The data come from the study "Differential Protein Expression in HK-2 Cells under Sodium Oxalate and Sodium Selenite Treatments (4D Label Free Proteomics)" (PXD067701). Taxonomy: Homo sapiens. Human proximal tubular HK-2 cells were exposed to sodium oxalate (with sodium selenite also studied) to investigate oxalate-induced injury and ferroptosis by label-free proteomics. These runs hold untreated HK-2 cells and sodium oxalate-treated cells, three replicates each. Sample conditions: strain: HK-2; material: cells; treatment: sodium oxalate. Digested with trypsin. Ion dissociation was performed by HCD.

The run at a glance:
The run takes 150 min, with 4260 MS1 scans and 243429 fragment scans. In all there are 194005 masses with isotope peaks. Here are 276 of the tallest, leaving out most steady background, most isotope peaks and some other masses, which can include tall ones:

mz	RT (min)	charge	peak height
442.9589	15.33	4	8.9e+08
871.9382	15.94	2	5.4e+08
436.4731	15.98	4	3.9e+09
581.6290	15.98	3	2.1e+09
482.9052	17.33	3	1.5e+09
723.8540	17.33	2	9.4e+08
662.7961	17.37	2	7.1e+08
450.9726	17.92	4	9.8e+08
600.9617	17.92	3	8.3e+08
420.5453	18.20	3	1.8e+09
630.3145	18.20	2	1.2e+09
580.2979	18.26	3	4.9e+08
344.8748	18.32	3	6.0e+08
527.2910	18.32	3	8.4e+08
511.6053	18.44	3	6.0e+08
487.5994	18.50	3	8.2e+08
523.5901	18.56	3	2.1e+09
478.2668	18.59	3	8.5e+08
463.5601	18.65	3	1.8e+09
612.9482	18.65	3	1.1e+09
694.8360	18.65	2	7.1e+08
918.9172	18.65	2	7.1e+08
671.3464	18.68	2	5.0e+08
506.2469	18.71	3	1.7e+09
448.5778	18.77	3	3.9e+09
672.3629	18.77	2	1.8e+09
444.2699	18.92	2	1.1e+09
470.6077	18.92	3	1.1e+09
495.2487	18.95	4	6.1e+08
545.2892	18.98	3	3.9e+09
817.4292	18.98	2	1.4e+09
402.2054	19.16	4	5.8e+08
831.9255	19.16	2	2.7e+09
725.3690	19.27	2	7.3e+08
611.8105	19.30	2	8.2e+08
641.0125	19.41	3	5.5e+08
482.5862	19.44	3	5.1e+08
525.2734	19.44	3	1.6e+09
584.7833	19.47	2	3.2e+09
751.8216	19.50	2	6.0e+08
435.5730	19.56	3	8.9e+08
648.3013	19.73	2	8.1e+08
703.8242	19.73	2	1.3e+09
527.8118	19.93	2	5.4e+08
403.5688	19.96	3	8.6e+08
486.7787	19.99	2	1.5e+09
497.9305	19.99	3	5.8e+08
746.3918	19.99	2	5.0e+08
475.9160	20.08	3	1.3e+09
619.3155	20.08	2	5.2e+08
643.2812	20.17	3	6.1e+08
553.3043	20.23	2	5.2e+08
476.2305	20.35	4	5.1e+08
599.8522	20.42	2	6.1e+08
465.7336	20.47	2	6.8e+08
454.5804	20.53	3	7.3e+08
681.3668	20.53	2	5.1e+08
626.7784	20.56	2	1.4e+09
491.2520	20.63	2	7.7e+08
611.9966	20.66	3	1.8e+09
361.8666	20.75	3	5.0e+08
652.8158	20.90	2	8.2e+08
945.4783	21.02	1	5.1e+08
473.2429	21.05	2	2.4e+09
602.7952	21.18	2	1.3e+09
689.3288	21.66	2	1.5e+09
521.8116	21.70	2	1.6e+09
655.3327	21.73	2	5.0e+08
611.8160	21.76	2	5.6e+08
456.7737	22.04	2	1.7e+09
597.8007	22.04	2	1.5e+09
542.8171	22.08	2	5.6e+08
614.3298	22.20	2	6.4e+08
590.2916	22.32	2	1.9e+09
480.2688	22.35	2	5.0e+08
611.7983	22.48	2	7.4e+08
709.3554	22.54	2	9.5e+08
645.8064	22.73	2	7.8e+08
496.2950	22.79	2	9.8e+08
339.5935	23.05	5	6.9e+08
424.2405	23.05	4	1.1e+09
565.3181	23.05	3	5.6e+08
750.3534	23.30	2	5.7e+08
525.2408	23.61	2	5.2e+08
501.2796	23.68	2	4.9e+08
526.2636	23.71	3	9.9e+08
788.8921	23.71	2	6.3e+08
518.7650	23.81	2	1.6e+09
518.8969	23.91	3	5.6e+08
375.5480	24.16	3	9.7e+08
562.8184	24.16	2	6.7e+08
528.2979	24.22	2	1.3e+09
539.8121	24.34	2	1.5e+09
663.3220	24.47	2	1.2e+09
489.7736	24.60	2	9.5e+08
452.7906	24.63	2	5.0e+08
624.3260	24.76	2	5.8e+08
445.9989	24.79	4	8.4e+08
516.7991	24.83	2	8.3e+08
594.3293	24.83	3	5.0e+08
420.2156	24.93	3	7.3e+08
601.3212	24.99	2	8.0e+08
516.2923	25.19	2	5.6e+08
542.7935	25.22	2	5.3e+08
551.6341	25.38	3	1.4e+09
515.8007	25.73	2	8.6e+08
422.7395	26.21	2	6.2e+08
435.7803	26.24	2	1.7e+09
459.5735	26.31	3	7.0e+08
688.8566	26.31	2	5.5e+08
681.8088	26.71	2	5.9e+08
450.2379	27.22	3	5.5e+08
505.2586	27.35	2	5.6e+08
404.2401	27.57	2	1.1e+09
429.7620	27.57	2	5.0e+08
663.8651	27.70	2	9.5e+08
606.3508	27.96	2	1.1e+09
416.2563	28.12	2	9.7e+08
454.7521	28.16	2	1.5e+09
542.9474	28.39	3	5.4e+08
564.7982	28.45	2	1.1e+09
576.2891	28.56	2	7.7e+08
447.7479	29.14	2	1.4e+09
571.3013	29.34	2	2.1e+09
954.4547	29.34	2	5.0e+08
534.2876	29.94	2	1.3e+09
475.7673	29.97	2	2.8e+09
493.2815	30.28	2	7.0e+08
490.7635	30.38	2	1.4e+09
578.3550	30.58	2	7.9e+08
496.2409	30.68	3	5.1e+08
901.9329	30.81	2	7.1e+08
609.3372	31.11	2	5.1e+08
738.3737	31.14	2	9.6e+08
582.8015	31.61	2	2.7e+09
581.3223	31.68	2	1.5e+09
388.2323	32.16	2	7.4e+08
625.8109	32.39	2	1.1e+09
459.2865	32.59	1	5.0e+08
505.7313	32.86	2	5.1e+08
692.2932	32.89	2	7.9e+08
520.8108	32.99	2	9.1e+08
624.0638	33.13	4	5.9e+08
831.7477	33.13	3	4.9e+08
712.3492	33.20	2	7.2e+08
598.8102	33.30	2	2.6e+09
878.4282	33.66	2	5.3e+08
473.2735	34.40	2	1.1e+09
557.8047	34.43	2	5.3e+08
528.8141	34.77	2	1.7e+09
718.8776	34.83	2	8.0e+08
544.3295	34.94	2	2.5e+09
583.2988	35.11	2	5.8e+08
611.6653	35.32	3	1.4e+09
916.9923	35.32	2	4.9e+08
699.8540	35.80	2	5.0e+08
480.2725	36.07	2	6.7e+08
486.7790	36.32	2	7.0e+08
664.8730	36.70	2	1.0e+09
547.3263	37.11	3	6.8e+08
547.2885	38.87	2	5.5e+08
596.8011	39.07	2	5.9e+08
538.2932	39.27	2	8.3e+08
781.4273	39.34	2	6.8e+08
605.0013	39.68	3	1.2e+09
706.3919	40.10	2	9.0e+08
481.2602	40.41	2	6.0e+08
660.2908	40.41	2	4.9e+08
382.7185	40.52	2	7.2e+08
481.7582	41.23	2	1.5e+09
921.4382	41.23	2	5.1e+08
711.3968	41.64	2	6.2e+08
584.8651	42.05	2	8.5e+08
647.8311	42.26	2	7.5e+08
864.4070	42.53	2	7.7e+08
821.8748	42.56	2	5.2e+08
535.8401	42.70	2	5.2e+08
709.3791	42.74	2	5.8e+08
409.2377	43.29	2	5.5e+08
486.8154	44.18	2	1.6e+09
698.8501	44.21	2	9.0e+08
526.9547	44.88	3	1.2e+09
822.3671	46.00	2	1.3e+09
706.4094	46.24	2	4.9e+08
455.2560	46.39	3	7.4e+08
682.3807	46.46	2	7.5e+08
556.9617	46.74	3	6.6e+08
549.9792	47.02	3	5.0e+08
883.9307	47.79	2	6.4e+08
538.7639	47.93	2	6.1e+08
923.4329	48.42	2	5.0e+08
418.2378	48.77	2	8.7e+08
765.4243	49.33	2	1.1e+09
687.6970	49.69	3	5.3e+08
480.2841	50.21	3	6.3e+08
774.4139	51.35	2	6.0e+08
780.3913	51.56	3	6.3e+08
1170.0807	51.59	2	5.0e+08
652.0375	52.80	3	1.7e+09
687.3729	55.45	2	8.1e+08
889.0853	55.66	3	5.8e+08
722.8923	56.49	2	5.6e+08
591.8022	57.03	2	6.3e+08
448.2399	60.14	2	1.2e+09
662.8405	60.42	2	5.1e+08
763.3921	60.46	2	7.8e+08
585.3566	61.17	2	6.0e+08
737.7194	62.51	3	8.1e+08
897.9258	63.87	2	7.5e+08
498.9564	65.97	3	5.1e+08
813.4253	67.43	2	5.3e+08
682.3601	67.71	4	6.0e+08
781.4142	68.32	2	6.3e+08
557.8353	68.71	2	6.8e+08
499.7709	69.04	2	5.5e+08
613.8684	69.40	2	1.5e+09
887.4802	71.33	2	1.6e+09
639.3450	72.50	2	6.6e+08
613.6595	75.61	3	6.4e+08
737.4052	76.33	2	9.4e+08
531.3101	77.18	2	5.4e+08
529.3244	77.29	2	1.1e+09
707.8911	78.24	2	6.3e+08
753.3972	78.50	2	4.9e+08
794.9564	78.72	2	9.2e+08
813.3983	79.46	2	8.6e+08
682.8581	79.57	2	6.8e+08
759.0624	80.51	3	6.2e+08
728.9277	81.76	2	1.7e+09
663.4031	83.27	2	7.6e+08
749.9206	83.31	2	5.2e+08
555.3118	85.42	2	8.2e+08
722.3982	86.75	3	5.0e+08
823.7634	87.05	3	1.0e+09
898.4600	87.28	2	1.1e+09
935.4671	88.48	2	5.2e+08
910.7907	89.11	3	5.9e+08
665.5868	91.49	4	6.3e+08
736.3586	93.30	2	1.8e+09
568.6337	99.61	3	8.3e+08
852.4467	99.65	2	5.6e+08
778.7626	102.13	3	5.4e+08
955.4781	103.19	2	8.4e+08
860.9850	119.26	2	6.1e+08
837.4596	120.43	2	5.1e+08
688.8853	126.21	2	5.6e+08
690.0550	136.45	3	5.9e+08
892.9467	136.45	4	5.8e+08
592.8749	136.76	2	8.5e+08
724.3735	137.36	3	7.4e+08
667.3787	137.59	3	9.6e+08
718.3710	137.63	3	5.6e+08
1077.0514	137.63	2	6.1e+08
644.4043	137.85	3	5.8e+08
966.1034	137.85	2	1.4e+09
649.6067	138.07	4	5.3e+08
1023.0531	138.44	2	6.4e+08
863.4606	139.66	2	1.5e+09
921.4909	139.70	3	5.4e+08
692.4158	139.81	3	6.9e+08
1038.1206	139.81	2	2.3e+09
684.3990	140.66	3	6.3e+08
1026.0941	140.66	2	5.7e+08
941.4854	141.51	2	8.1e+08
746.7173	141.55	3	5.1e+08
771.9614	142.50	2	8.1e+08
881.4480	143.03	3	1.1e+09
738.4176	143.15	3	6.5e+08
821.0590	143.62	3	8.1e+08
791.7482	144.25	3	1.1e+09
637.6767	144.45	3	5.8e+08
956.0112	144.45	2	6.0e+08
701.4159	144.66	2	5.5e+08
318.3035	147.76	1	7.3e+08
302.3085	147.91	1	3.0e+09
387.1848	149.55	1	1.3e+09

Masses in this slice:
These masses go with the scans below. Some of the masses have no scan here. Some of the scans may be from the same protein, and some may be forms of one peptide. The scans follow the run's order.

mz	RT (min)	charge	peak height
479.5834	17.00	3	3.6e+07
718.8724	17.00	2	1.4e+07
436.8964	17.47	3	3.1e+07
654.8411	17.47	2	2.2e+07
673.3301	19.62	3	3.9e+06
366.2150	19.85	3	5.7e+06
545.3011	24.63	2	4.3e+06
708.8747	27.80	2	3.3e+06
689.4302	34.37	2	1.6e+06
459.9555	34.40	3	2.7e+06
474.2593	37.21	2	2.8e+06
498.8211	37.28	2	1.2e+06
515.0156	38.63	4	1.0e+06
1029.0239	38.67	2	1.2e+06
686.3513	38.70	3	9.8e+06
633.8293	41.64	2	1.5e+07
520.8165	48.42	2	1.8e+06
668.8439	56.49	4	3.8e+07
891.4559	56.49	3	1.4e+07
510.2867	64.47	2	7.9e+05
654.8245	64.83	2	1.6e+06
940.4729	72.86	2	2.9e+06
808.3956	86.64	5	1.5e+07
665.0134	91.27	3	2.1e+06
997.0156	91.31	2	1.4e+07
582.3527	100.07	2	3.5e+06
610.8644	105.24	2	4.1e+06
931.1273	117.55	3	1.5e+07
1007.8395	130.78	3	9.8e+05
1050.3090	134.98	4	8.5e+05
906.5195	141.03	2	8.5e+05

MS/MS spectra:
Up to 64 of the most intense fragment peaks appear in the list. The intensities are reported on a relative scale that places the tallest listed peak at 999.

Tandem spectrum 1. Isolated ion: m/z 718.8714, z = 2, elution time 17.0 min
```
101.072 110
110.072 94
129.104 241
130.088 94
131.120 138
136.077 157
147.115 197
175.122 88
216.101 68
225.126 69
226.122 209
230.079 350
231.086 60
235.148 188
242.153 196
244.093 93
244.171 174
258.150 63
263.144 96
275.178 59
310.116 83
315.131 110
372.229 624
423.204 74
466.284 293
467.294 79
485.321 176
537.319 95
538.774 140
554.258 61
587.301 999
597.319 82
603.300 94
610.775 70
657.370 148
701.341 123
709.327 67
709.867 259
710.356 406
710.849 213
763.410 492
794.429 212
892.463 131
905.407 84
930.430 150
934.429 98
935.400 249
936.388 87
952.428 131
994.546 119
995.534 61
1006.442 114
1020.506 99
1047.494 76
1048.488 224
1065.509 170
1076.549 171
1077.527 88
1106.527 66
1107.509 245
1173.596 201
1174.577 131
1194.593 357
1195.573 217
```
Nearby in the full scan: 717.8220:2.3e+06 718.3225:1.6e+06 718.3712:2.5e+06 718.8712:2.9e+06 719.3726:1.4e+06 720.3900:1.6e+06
Ion assignments:
mz,ion
372.229,y3
710.356,precursor-17^2+
709.867,precursor-18^2+
935.400,b9-17
129.104,y1-18
1048.488,b10-17
794.429,y7
147.115,y1
485.321,y4
1065.509,b10
657.370,y6
952.428,b9
994.546,y9
101.072,a1
315.131,b3
934.429,b9-18
110.072,imm H
130.088,y1-17
244.093,b2
310.116,int HGD
597.319,y11^2+
1047.494,b10-18
423.204,int LHGD
216.101,a2
258.150,y2-17
275.178,y2
What it could be:
* QDAQSLHGDIPQK, probability 0.99

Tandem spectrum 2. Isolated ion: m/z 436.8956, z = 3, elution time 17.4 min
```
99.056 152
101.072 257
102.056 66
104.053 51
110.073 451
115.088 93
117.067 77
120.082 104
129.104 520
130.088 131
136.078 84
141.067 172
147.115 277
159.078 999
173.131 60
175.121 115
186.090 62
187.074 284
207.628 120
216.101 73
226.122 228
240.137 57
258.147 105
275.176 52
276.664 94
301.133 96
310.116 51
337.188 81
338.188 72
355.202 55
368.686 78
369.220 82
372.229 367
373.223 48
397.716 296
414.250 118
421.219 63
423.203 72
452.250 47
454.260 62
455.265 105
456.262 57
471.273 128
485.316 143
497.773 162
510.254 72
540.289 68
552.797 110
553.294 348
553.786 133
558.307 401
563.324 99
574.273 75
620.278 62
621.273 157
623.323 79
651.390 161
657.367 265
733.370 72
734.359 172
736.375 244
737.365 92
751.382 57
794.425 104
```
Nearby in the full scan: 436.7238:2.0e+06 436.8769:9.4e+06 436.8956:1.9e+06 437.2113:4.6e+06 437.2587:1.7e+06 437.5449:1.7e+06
Relative to scan 1, this peptide measures about 128.06 Da lighter. Shared peaks include that scan's y1, y2, y3, y4, y6 and y7. Shifted by that mass: scan 1's b3 to 187.074 (b2 here).
Ion assignments:
mz,ion
159.078,a2
129.104,y1-18
110.073,imm H
372.229,y3
553.294,y10-17^2+
397.716,y7^2+
187.074,b2
147.115,y1
657.367,y6
101.072,imm Q
226.122,int PQ
497.773,y9^2+
485.316,y4
130.088,y1-17
552.797,y10-18^2+
258.147,y2-17
794.425,y7
216.101,int QS
423.203,int LHGD
338.188,int SLH
454.260,y8^2+
355.202,y3-17
275.176,y2
310.116,int HGD
What it could be:
* DAQSLHGDIPQK, probability 0.99

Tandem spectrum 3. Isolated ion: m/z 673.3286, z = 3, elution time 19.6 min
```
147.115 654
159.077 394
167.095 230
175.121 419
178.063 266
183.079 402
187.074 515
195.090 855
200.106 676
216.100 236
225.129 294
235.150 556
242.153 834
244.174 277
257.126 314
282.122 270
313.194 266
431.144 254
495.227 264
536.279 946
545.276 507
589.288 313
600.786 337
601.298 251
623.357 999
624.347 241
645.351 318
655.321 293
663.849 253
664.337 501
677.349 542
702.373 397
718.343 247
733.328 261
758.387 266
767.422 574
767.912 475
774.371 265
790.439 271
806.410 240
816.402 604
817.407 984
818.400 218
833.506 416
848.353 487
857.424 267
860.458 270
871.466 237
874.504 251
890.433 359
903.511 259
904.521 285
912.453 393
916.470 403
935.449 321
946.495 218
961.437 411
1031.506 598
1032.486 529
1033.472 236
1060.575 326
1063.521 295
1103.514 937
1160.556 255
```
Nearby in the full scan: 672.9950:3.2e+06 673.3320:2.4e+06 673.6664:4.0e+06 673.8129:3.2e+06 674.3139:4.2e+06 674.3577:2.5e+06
Ion assignments:
mz,ion
195.090,b2
147.115,y1
912.453,y16^2+
1060.575,y10
167.095,a2
What it could be:
* GHFGC[Carbamidomethyl]VYHGTLLDNDGKK, probability 0.60
* none of these, probability 0.40

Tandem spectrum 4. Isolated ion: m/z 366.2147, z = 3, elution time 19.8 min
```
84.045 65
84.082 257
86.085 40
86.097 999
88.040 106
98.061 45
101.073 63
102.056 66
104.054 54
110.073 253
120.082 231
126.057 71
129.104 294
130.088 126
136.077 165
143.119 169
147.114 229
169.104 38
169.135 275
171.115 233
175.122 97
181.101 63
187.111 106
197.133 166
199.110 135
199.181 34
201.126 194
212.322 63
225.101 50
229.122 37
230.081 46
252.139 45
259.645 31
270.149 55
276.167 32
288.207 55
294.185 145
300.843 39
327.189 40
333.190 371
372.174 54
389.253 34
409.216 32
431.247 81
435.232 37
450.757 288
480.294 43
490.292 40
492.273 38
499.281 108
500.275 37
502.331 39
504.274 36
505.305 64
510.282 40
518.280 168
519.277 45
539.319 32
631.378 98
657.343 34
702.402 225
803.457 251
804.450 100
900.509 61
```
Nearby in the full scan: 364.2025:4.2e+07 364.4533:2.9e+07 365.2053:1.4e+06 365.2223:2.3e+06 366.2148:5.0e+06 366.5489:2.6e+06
Ion assignments:
mz,ion
86.097,imm L/I
333.190,y9^3+
129.104,y1-18
450.757,y8^2+
169.135,a2
84.082,imm K-17
110.073,imm H
803.457,b8
171.115,int PT-28
120.082,imm F
147.114,y1
702.402,y6
201.126,int IS
518.280,y4
197.133,b2
294.185,b3
199.110,int PT
130.088,y1-17
499.281,y9^2+
431.247,y3
181.101,int PT-18
900.509,y8
270.149,int PTA
372.174,int SHF
225.101,int SH
252.139,int PTA-18
300.843,y8^3+
500.275,y4-18
259.645,y4^2+
What it could be:
* VPPTAISHFK, probability 0.99

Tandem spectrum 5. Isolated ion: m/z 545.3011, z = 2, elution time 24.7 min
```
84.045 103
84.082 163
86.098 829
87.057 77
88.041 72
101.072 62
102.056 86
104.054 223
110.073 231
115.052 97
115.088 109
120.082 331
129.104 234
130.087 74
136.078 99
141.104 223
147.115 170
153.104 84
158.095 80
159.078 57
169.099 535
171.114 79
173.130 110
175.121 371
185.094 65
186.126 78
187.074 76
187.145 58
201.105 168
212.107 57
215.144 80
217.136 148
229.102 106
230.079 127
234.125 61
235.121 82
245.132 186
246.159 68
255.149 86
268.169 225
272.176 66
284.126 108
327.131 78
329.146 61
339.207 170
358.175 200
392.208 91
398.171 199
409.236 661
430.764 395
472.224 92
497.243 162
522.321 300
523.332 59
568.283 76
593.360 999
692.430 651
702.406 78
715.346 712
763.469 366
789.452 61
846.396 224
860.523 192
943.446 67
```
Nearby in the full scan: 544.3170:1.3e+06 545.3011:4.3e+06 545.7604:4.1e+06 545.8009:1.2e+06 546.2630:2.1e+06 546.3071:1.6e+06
Ion assignments:
mz,ion
593.360,y5
86.098,imm L/I
409.236,y3
692.430,y6
169.099,int PA
430.764,y8^2+
175.121,y1
763.469,y7
522.321,y4
110.073,imm H
268.169,int PAV
141.104,int PA-28
398.171,b5
860.523,y8
339.207,int PAVA
497.243,b6
230.079,b3
284.126,int DPA
115.052,b2
392.208,y3-17
235.121,int PH
158.095,y1-17
171.114,int AV
327.131,b4
87.057,a2
568.283,b7
88.041,imm D
What it could be:
* GGDPAVALPHR, probability 0.99

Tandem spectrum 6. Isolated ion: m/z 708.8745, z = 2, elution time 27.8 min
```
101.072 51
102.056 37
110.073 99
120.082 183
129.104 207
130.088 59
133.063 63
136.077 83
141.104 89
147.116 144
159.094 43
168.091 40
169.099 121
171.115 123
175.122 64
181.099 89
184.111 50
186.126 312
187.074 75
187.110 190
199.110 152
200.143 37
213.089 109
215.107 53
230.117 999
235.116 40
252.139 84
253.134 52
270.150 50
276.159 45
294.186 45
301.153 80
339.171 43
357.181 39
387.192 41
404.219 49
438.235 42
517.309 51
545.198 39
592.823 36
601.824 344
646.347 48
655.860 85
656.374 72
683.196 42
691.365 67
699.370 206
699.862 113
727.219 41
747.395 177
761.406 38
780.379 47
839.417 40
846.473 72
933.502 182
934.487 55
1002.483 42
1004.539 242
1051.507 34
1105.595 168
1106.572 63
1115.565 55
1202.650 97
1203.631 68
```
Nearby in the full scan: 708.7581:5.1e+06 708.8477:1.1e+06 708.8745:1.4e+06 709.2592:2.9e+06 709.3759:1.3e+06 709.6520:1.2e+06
Ion assignments:
mz,ion
601.824,y11^2+
1004.539,y9
129.104,y1-18
187.110,a2
933.502,y8
747.395,y6
1105.595,y10
147.116,y1
699.862,precursor-18^2+
1202.650,y11
252.139,int PTA-18
846.473,y7
130.088,y1-17
215.107,b2
517.309,y4
101.072,imm Q
270.150,int PTA
404.219,y3
646.347,y5
276.159,y2
387.192,y3-17
357.181,int PTAS
102.056,imm E
592.823,y11-18^2+
What it could be:
* DVPTASVTEIQEK, probability 0.99

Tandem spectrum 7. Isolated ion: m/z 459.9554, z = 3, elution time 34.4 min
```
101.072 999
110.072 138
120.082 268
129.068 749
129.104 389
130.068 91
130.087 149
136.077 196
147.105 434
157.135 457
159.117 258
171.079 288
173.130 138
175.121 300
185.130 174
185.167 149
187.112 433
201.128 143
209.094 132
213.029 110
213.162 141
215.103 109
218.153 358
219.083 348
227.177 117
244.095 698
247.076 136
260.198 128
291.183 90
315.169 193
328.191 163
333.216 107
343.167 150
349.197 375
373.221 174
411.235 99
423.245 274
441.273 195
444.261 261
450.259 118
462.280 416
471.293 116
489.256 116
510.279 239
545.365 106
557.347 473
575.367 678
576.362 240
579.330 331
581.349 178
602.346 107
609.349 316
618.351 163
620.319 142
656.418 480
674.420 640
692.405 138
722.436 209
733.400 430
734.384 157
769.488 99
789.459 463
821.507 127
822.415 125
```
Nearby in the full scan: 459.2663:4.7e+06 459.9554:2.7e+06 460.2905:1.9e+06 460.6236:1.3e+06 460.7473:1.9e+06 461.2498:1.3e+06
Ion assignments:
mz,ion
101.072,imm Q
656.418,y6
557.347,y5
187.112,y3^2+
609.349,b6
175.121,y1
444.261,y4
510.279,b5
722.436,b7
373.221,y3
821.507,b8
769.488,y7
What it could be:
* GRAPQVLVLAPTR, probability 0.99

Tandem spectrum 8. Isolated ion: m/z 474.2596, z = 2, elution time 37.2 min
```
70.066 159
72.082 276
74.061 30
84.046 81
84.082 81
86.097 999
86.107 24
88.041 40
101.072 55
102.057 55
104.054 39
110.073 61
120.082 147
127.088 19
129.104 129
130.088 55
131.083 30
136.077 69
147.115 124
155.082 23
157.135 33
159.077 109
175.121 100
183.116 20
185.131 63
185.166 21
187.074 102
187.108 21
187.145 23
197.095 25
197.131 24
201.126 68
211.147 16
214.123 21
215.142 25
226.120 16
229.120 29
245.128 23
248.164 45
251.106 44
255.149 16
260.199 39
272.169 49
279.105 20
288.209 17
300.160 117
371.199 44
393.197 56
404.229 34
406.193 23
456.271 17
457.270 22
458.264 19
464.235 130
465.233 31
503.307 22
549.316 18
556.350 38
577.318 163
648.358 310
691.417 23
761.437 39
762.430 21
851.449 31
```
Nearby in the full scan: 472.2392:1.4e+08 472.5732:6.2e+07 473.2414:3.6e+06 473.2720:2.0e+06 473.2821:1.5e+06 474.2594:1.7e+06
Ion assignments:
mz,ion
86.097,imm L/I
648.358,y6
577.318,y5
464.235,y4
300.160,b3
159.077,a2
187.074,b2
175.121,y1
185.131,int AI
393.197,y3
371.199,b4
88.041,a1
104.054,imm M
761.437,y7
157.135,int AI-28
245.128,y2-17
What it could be:
* DAIALAMSR, probability 0.99

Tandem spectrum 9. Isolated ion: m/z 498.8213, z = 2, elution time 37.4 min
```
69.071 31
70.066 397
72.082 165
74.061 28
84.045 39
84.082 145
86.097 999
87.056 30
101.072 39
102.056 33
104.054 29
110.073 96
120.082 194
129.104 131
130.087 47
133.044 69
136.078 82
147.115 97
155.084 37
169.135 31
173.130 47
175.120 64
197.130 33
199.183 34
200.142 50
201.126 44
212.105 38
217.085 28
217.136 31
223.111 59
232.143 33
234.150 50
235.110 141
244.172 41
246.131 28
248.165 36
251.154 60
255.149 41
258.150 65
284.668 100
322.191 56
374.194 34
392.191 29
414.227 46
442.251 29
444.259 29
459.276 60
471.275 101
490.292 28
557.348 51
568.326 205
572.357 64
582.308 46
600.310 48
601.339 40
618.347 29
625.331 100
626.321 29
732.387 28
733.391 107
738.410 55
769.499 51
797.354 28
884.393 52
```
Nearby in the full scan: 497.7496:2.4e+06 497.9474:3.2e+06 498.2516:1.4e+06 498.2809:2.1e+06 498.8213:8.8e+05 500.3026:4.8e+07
Ion assignments: none made
What it could be: unassigned

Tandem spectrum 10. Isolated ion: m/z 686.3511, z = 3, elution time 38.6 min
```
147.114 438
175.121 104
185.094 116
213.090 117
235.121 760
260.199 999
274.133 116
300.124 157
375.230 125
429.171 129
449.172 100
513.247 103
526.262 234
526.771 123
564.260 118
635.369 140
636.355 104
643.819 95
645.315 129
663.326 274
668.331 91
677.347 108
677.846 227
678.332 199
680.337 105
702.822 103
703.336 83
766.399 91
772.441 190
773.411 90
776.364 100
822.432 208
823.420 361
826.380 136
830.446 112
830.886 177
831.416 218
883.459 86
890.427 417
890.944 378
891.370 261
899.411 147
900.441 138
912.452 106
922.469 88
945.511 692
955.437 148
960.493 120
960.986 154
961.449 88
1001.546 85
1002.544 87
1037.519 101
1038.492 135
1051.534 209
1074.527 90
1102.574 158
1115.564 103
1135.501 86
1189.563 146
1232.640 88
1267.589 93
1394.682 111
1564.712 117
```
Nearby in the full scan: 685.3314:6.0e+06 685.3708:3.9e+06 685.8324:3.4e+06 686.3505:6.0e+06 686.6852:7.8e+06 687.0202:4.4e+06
Ion assignments:
mz,ion
260.199,y2
235.121,b2
147.114,y1
890.427,b17-18^2+
663.326,b8
831.416,y15-17^2+
772.441,y6
1102.574,y9
955.437,b10
899.411,b17^2+
635.369,y5
826.380,b9
1038.492,b11-18
645.315,b8-18
375.230,y3
960.493,y18^2+
564.260,b7
274.133,b3-18
1394.682,y11
680.337,precursor-18^3+
702.822,b14-18^2+
513.247,int HFID
776.364,b15-18^2+
1267.589,b13-18
1002.544,y8 iso1
883.459,y7-17
1001.546,y8
What it could be:
* HPGSAGGVYETTQHFIDIK, probability 0.99

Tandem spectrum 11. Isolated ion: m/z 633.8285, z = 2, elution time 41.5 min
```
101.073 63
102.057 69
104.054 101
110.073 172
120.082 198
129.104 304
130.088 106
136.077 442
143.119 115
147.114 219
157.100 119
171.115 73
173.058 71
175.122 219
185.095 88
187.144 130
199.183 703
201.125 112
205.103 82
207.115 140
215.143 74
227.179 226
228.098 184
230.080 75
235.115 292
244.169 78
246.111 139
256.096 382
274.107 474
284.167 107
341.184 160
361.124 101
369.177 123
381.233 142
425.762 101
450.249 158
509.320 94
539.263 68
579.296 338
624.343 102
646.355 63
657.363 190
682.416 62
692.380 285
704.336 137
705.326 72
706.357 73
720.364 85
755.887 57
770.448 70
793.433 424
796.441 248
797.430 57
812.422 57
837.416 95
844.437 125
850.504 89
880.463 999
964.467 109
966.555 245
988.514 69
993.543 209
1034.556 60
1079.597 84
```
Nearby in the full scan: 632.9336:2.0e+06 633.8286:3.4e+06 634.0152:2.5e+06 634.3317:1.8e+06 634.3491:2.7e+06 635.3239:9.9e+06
Ion assignments:
mz,ion
880.463,y7
274.107,b3
793.433,y6
256.096,b3-18
579.296,y4
692.380,y5
175.122,y1
993.543,y8
120.082,imm F
450.249,y3
246.111,a3
369.177,b4-18
964.467,b9
173.058,b2
102.057,imm E
101.073,imm Q
What it could be:
* DGTLSTIEFQR, probability 0.95

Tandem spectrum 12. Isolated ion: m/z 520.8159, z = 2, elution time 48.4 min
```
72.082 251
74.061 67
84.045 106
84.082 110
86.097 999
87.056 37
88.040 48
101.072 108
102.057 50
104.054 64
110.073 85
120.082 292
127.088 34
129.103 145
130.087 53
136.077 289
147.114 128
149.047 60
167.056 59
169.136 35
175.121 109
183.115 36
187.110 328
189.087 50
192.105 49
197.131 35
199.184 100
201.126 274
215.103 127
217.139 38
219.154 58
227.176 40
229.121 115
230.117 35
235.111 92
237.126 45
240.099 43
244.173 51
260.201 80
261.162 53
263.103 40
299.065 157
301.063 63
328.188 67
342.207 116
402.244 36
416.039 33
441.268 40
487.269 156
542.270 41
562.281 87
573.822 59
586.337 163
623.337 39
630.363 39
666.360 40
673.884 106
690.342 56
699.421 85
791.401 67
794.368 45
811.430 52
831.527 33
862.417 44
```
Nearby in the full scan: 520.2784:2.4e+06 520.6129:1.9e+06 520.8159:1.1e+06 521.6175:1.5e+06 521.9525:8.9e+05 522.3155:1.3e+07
Ion assignments:
mz,ion
86.097,imm L/I
201.126,a2
72.082,imm V
586.337,y6
487.269,y5
342.207,b3
229.121,b2
175.121,y1
699.421,y7
74.061,imm T
88.040,imm D
What it could be:
* IDILVGTPGR, probability 0.75
* none of these, probability 0.25

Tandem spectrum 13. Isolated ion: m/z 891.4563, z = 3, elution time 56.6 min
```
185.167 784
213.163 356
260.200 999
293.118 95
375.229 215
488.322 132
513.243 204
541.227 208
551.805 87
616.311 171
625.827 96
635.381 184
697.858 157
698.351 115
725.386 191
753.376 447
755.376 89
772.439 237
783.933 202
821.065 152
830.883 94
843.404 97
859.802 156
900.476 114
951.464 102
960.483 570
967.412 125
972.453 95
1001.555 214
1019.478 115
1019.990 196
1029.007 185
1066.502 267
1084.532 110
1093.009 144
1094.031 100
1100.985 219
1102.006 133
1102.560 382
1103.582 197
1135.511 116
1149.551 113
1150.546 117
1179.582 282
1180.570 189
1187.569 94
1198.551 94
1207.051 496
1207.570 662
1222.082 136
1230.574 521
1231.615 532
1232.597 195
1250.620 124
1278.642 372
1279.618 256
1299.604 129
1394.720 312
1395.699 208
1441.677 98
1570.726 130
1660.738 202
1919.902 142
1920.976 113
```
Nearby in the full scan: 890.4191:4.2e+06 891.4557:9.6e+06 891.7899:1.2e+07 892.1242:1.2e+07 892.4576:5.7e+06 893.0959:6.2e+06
Against scan 10, the neutral mass is about 615.32 Da heavier. Recurring here: scan 10's y2, y3, y5, y6, y8 and y18^2+. Moved by the same mass, divided by the ion's charge: that scan's b8 to 1278.642 (b14 here), b9 to 1441.677 (b15 here), b10 to 1570.726 (b16 here), b17^2+ to 1207.051 (b23^2+ here).
Ion assignments:
mz,ion
260.200,y2
185.167,a2
960.483,y18^2+
1231.615,y10
1230.574,y23^2+
1207.051,b23^2+
753.376,b7
1278.642,b14
213.163,b2
1394.720,y11
772.439,y6
375.229,y3
1001.555,y8
1019.990,y19-18^2+
1029.007,y19^2+
635.381,y5
616.311,b6
697.858,y11^2+
1093.009,b21^2+
1222.082,y23-17^2+
1570.726,b16
1019.478,b20^2+
900.476,y7
1149.551,b22^2+
1084.532,y20-17^2+
951.464,y18-18^2+
1441.677,b15
1198.551,b23-17^2+
551.805,y9^2+
What it could be:
* LVSGMQHPGSAGGVYETTQHFIDIK, probability 0.99

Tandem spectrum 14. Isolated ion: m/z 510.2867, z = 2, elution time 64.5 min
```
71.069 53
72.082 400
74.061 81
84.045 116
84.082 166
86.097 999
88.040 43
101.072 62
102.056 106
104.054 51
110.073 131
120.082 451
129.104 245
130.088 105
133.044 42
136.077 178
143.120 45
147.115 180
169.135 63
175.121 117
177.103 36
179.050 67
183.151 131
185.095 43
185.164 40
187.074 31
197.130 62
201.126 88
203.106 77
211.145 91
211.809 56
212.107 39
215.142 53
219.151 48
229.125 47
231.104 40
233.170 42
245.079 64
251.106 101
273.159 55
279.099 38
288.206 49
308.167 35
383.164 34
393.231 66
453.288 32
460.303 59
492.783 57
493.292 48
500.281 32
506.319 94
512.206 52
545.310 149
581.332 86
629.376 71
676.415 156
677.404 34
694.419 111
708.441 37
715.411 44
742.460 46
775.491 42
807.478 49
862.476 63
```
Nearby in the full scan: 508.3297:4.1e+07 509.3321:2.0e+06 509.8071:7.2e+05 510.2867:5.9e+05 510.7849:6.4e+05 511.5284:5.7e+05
Ion assignments:
mz,ion
86.097,imm L/I
120.082,imm F
72.082,imm V
676.415,y6
175.121,y1
84.045,imm E-18
102.056,a1
506.319,y4
393.231,y3
245.079,b2
88.040,imm D
775.491,y7
383.164,b4-18
What it could be:
* EDVGLLFAR, probability 0.50
* none of these, probability 0.50

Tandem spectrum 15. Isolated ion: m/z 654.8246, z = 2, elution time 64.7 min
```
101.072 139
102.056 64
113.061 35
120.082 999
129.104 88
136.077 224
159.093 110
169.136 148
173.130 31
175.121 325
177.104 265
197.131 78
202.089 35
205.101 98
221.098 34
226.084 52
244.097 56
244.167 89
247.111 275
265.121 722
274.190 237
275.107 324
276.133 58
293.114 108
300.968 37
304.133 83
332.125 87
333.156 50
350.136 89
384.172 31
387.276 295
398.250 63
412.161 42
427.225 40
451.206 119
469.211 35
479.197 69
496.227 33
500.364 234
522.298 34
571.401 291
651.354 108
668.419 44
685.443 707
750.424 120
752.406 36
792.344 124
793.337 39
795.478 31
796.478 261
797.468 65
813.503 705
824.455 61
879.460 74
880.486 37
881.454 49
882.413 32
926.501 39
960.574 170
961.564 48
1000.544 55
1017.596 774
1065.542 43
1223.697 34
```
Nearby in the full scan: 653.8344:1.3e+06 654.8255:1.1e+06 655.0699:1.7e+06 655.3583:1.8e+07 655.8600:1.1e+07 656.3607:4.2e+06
Ion assignments:
mz,ion
120.082,imm F
175.121,y1
750.424,y6
159.093,imm W
651.354,y5
879.460,y7
102.056,a1
244.097,b2
226.084,b2-18
1065.542,y8
412.161,b3-18
522.298,y4
What it could be:
* ENWEVEVTFR, probability 0.85
* none of these, probability 0.15

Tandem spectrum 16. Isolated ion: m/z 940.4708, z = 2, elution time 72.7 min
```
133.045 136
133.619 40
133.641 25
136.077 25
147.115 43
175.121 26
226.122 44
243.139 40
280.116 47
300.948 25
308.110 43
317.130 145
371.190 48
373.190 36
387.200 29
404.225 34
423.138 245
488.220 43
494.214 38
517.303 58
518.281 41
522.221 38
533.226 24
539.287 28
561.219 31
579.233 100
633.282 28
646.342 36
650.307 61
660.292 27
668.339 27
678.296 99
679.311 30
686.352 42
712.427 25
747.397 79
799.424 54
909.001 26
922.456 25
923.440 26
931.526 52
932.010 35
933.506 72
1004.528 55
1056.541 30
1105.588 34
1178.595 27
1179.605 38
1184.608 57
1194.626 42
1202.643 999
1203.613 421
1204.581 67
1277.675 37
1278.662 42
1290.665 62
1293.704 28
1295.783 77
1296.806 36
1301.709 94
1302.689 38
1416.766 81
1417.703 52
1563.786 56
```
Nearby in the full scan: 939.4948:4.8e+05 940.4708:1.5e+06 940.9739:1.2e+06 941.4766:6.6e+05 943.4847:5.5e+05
Relative to scan 6, the neutral mass is about 463.19 Da heavier. Recurring here: that scan's y3, y4, y5, y6, y8, y9, y10 and y11. Shifted by that mass: that scan's b2 to 678.296 (b6 here).
Ion assignments:
mz,ion
1202.643,y11
423.138,int C[Carbamidomethyl]FD
317.130,b3
133.045,imm C(cam)
579.233,b5
678.296,b6
1301.709,y12
1416.766,y13
747.397,y6
933.506,y8
650.307,a6
517.303,y4
1184.608,y11-18
1563.786,y14
1004.528,y9
280.116,int C[Carbamidomethyl]F-28
147.115,y1
308.110,int C[Carbamidomethyl]F
646.342,y5
1105.588,y10
404.225,y3
561.219,b5-18
660.292,b6-18
What it could be:
* GVC[Carbamidomethyl]FDVPTASVTEIQEK, probability 0.99

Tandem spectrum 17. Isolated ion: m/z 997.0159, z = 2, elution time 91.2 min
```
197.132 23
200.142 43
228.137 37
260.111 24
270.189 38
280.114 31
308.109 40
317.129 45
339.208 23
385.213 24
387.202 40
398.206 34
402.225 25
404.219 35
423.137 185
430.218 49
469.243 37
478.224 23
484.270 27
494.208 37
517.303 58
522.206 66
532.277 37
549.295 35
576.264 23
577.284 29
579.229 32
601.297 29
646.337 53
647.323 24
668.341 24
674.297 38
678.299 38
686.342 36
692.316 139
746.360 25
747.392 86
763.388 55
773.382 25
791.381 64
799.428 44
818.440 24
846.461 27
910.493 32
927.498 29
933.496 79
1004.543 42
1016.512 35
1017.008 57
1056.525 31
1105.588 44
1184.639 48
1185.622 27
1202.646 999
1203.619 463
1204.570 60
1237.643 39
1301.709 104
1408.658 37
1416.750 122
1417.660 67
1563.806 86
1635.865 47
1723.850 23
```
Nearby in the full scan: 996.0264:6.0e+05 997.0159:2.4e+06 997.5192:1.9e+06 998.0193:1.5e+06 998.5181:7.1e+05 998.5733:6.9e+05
Relative to scan 16, this peptide measures about 113.09 Da heavier. Recurring here: that scan's y6, y8, y9, y10, y11, y12, y13 and y14. Shifted by that mass: that scan's b3 to 430.218 (b4 here), b5 to 692.316 (b6 here), b6 to 791.381 (b7 here).
Ion assignments:
mz,ion
1202.646,y11
423.137,int C[Carbamidomethyl]FD
692.316,b6
1416.750,y13
1301.709,y12
747.392,y6
1563.806,y14
933.496,y8
522.206,int VC[Carbamidomethyl]FD
791.381,b7
517.303,y4
763.388,a7
646.337,y5
430.218,b4
1184.639,y11-18
317.129,int GVC[Carbamidomethyl]
1105.588,y10
1004.543,y9
308.109,int C[Carbamidomethyl]F
270.189,b3
674.297,b6-18
404.219,y3
549.295,a5
280.114,int C[Carbamidomethyl]F-28
577.284,b5
846.461,y7
1185.622,y11-17
773.382,b7-18
260.111,int VC[Carbamidomethyl]
1723.850,y15
197.132,int VP
What it could be:
* LGVC[Carbamidomethyl]FDVPTASVTEIQEK, probability 0.99

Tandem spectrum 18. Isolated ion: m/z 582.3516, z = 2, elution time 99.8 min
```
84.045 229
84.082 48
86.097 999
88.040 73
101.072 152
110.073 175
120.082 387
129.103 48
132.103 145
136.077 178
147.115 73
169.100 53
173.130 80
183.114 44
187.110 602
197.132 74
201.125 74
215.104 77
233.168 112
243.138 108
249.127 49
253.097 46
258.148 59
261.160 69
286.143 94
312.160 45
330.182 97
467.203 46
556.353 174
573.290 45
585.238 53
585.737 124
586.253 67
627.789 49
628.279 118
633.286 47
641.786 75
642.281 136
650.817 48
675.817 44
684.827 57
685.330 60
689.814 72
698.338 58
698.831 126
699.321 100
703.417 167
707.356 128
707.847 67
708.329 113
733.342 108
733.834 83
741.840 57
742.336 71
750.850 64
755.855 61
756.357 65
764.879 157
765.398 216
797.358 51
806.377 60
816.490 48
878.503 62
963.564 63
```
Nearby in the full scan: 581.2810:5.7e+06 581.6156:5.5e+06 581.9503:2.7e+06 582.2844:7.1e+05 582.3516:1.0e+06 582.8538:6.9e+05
Ion assignments:
mz,ion
86.097,imm L/I
120.082,imm F
84.045,imm Q-17
556.353,y5
703.417,y6
101.072,imm Q
330.182,b3-18
173.130,a2
201.125,b2
147.115,y1
963.564,y8
84.082,imm K-17
816.490,y7
129.103,y1-18
183.114,b2-18
What it could be:
* VTFLFPIQAK, probability 0.75
* none of these, probability 0.25

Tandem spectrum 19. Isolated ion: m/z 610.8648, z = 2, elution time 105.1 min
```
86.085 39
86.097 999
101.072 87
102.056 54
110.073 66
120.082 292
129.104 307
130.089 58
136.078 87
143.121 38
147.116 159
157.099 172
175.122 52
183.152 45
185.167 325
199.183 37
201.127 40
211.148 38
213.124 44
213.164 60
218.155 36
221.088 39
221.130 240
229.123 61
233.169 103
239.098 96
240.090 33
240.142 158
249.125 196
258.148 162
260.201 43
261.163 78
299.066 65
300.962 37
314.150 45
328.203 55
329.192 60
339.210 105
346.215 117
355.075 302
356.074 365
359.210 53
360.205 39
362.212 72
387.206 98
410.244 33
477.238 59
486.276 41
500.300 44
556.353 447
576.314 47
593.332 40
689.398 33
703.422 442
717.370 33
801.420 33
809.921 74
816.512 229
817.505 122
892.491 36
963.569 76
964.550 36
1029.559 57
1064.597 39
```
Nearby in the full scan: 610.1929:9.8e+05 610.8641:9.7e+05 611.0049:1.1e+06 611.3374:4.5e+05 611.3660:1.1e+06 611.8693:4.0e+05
Ion assignments:
mz,ion
86.097,imm L/I
556.353,y5
703.422,y6
129.104,a2
120.082,imm F
221.130,int TF-28
816.512,y7
249.125,int TF
157.099,b2
258.148,b3
147.116,y1
240.142,b3-18
346.215,y3
339.210,int PIQ
233.169,int FL-28
387.206,b4-18
101.072,imm Q
261.163,int FL
963.569,y8
362.212,int TFL
329.192,y3-17
130.089,y1-17
328.203,y3-18
183.152,int PI-28
500.300,b5-18
486.276,int FPIQ
201.127,y2-17
211.148,int PI
218.155,y2
410.244,int PIQA
What it could be:
* GVTFLFPIQAK, probability 0.99

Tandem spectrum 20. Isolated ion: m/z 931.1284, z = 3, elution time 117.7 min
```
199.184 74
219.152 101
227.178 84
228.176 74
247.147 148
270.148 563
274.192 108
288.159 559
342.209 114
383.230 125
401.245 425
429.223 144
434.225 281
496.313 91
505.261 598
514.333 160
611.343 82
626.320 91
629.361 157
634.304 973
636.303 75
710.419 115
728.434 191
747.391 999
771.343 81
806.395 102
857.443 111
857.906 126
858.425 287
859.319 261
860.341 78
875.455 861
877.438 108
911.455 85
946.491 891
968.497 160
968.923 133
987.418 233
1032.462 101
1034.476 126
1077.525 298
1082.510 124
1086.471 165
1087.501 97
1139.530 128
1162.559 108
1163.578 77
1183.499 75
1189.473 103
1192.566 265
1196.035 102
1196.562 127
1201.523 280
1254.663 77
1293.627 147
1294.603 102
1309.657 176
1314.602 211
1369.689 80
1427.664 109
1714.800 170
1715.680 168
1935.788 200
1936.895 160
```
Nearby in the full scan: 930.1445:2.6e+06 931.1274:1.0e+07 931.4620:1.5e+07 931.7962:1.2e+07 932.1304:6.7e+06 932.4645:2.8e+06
Ion assignments:
mz,ion
747.391,y6
634.304,y5
946.491,y8
875.455,y7
505.261,y4
270.148,b3-18
288.159,b3
401.245,b4
1077.525,y9
858.425,y7-17
434.225,y3
1192.566,y10
1935.788,y16
728.434,b7
1714.800,b15
514.333,b5
629.361,b6
1293.627,y11
429.223,y7-18^2+
1139.530,y19^2+
857.906,b15^2+
383.230,b4-18
710.419,b7-18
342.209,int LLD
857.443,y7-18
274.192,y2
1196.035,y20^2+
1032.462,y17^2+
496.313,b5-18
227.178,int IL
611.343,b6-18
1369.689,b12
1254.663,b11
199.184,int IL-28
228.176,int VK
What it could be:
* SSILLDVKPWDDETDMAQLEAC[Carbamidomethyl]VR, probability 0.99

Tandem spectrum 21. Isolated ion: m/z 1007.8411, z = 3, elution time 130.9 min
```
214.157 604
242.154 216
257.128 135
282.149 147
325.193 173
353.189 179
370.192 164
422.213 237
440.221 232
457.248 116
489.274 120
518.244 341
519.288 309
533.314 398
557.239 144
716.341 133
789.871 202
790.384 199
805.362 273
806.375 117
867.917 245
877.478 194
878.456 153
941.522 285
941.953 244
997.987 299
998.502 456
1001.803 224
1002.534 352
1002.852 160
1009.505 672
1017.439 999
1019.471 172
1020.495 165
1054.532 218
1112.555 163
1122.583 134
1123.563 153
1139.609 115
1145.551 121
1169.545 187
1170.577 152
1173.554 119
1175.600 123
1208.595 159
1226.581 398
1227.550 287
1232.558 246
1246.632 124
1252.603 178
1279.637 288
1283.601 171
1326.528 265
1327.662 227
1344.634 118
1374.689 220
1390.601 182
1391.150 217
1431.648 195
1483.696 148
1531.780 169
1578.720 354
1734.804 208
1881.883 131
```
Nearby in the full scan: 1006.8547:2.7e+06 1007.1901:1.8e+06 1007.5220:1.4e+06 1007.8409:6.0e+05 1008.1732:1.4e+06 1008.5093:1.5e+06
Ion assignments:
mz,ion
1017.439,y9
1009.505,b10-18
214.157,a2
1226.581,y22^2+
1578.720,y14
518.244,y4
997.987,y18^2+
805.362,y7
1232.558,y11
867.917,y16^2+
440.221,b5-17
1327.662,b13-17
1001.803,precursor-18^3+
1054.532,y19^2+
242.154,b2
1734.804,y16
789.871,y14^2+
1431.648,y13
1169.545,y21^2+
353.189,b4-17
1252.603,b24^2+
1123.563,b11-17
282.149,b3-17
1122.583,b11-18
716.341,y13^2+
1881.883,y17
489.274,int DILF
457.248,b5
What it could be:
* QIGASLNDDILFGVFAQSKPDSAEPMDR, probability 0.99

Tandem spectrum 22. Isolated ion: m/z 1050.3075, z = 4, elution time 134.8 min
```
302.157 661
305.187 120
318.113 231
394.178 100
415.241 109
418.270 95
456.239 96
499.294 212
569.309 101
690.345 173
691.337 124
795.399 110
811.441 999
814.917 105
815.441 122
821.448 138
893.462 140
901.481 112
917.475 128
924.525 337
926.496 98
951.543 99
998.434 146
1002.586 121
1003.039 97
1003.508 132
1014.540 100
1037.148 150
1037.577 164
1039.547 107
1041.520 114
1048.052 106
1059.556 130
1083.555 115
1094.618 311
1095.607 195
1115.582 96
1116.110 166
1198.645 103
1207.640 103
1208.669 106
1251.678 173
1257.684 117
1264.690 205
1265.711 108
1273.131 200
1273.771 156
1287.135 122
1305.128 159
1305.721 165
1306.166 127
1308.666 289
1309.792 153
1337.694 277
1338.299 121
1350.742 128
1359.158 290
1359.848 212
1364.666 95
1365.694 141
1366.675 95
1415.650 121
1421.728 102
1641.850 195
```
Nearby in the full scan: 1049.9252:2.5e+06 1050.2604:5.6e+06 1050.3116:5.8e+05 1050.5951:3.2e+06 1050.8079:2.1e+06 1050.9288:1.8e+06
Ion assignments:
mz,ion
1308.666,y12
1337.694,a13
1641.850,y15-18
1365.694,b13
893.462,b17^2+
821.448,y15-18^2+
305.187,y3
1041.520,b20-17^2+
795.399,b15^2+
1198.645,y22-17^2+
951.543,y9
418.270,y4
What it could be:
* SGPSTPHVNFLLDSHPVSPEVIVEHTLNQN[Deamidated]GYTLVITGK, probability 0.35
* SGPSTPHVNFLLDSHPVSPEVIVEHTLN[Deamidated]QNGYTLVITGK, probability 0.10
* none of these, probability 0.55

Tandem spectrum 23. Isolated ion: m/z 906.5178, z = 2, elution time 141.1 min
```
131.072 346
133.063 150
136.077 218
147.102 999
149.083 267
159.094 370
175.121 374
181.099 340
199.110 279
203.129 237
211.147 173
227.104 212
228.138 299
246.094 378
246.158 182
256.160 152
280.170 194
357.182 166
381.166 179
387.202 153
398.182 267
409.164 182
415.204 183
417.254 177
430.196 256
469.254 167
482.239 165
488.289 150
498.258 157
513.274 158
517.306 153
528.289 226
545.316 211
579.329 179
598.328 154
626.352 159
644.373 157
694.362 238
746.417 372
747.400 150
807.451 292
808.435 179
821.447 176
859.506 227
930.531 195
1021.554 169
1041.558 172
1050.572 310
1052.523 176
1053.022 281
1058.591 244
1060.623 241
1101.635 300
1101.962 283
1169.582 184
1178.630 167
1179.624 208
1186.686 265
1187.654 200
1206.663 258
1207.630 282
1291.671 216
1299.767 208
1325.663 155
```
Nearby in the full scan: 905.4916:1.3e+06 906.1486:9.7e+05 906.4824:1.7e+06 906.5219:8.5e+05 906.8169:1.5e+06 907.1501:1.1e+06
Ion assignments:
mz,ion
175.121,y1
746.417,y6
1186.686,y10
1058.591,y9
859.506,y7
1299.767,y11
930.531,y8
246.158,y2
1041.558,y9-17
357.182,y3-18
626.352,b6
513.274,b5
488.289,y4
What it could be:
* GVVQELQQAISK[Carbamyl]LEAR, probability 0.90

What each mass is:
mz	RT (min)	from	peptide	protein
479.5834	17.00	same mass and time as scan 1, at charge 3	QDAQSLHGDIPQK	DDX21
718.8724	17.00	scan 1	QDAQSLHGDIPQK	DDX21
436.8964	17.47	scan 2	DAQSLHGDIPQK	DDX21
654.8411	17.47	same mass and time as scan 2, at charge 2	DAQSLHGDIPQK	DDX21
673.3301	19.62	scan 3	GHFGC[Carbamidomethyl]VYHGTLLDNDGKK (uncertain)	MET, if the peptide is right
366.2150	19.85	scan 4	VPPTAISHFK	DDX21
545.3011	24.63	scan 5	GGDPAVALPHR	LMAN1
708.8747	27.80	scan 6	DVPTASVTEIQEK	DDX21
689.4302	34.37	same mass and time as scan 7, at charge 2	GRAPQVLVLAPTR	DDX21
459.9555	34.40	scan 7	GRAPQVLVLAPTR	DDX21
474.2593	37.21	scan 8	DAIALAMSR	PSMB9
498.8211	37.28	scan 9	no label	-
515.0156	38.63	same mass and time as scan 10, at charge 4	HPGSAGGVYETTQHFIDIK	LMAN1
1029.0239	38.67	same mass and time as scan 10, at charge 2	HPGSAGGVYETTQHFIDIK	LMAN1
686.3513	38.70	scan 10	HPGSAGGVYETTQHFIDIK	LMAN1
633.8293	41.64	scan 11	DGTLSTIEFQR	CHMP4B (or a close relative)
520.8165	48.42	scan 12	IDILVGTPGR (uncertain)	DDX21 (or a close relative), if the peptide is right
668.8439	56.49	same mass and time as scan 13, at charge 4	LVSGMQHPGSAGGVYETTQHFIDIK	LMAN1
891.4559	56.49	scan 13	LVSGMQHPGSAGGVYETTQHFIDIK	LMAN1
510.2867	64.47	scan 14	EDVGLLFAR (uncertain)	SLC1A5, if the peptide is right
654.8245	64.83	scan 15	ENWEVEVTFR	LMAN1
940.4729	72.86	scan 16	GVC[Carbamidomethyl]FDVPTASVTEIQEK	DDX21
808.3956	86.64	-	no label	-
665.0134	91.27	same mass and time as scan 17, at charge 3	LGVC[Carbamidomethyl]FDVPTASVTEIQEK	DDX21
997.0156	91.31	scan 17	LGVC[Carbamidomethyl]FDVPTASVTEIQEK	DDX21
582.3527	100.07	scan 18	VTFLFPIQAK (uncertain)	DDX21, if the peptide is right
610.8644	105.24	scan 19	GVTFLFPIQAK	DDX21
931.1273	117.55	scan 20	SSILLDVKPWDDETDMAQLEAC[Carbamidomethyl]VR	EEF1D
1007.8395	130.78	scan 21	QIGASLNDDILFGVFAQSKPDSAEPMDR	MET
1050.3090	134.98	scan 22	SGPSTPHVNFLLDSHPVSPEVIVEHTLNQN[Deamidated]GYTLVITGK (only a guess)	MET, if the peptide is right
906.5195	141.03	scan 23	GVVQELQQAISK[Carbamyl]LEAR	EEF1D

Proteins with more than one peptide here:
- Scans 1, 2, 4, 6, 7, 16, 17 and 19: 8 peptides of Nucleolar RNA helicase 2 (DDX21, Q9NR30). These scans cover residues 205-215, 258-270, 462-474, 586-595 and 679-696 of its 783 residues. Scans 12 and 18 may belong here too.
- Scans 5, 10, 13 and 15: 4 peptides of Protein ERGIC-53 (LMAN1, P49257). These scans cover residues 34-44, 102-111 and 416-440 of its 510 residues.
- Scans 20 and 23: 2 peptides of Elongation factor 1-delta (EEF1D, P29692). These scans cover residues 96-111 and 196-219 of its 281 residues.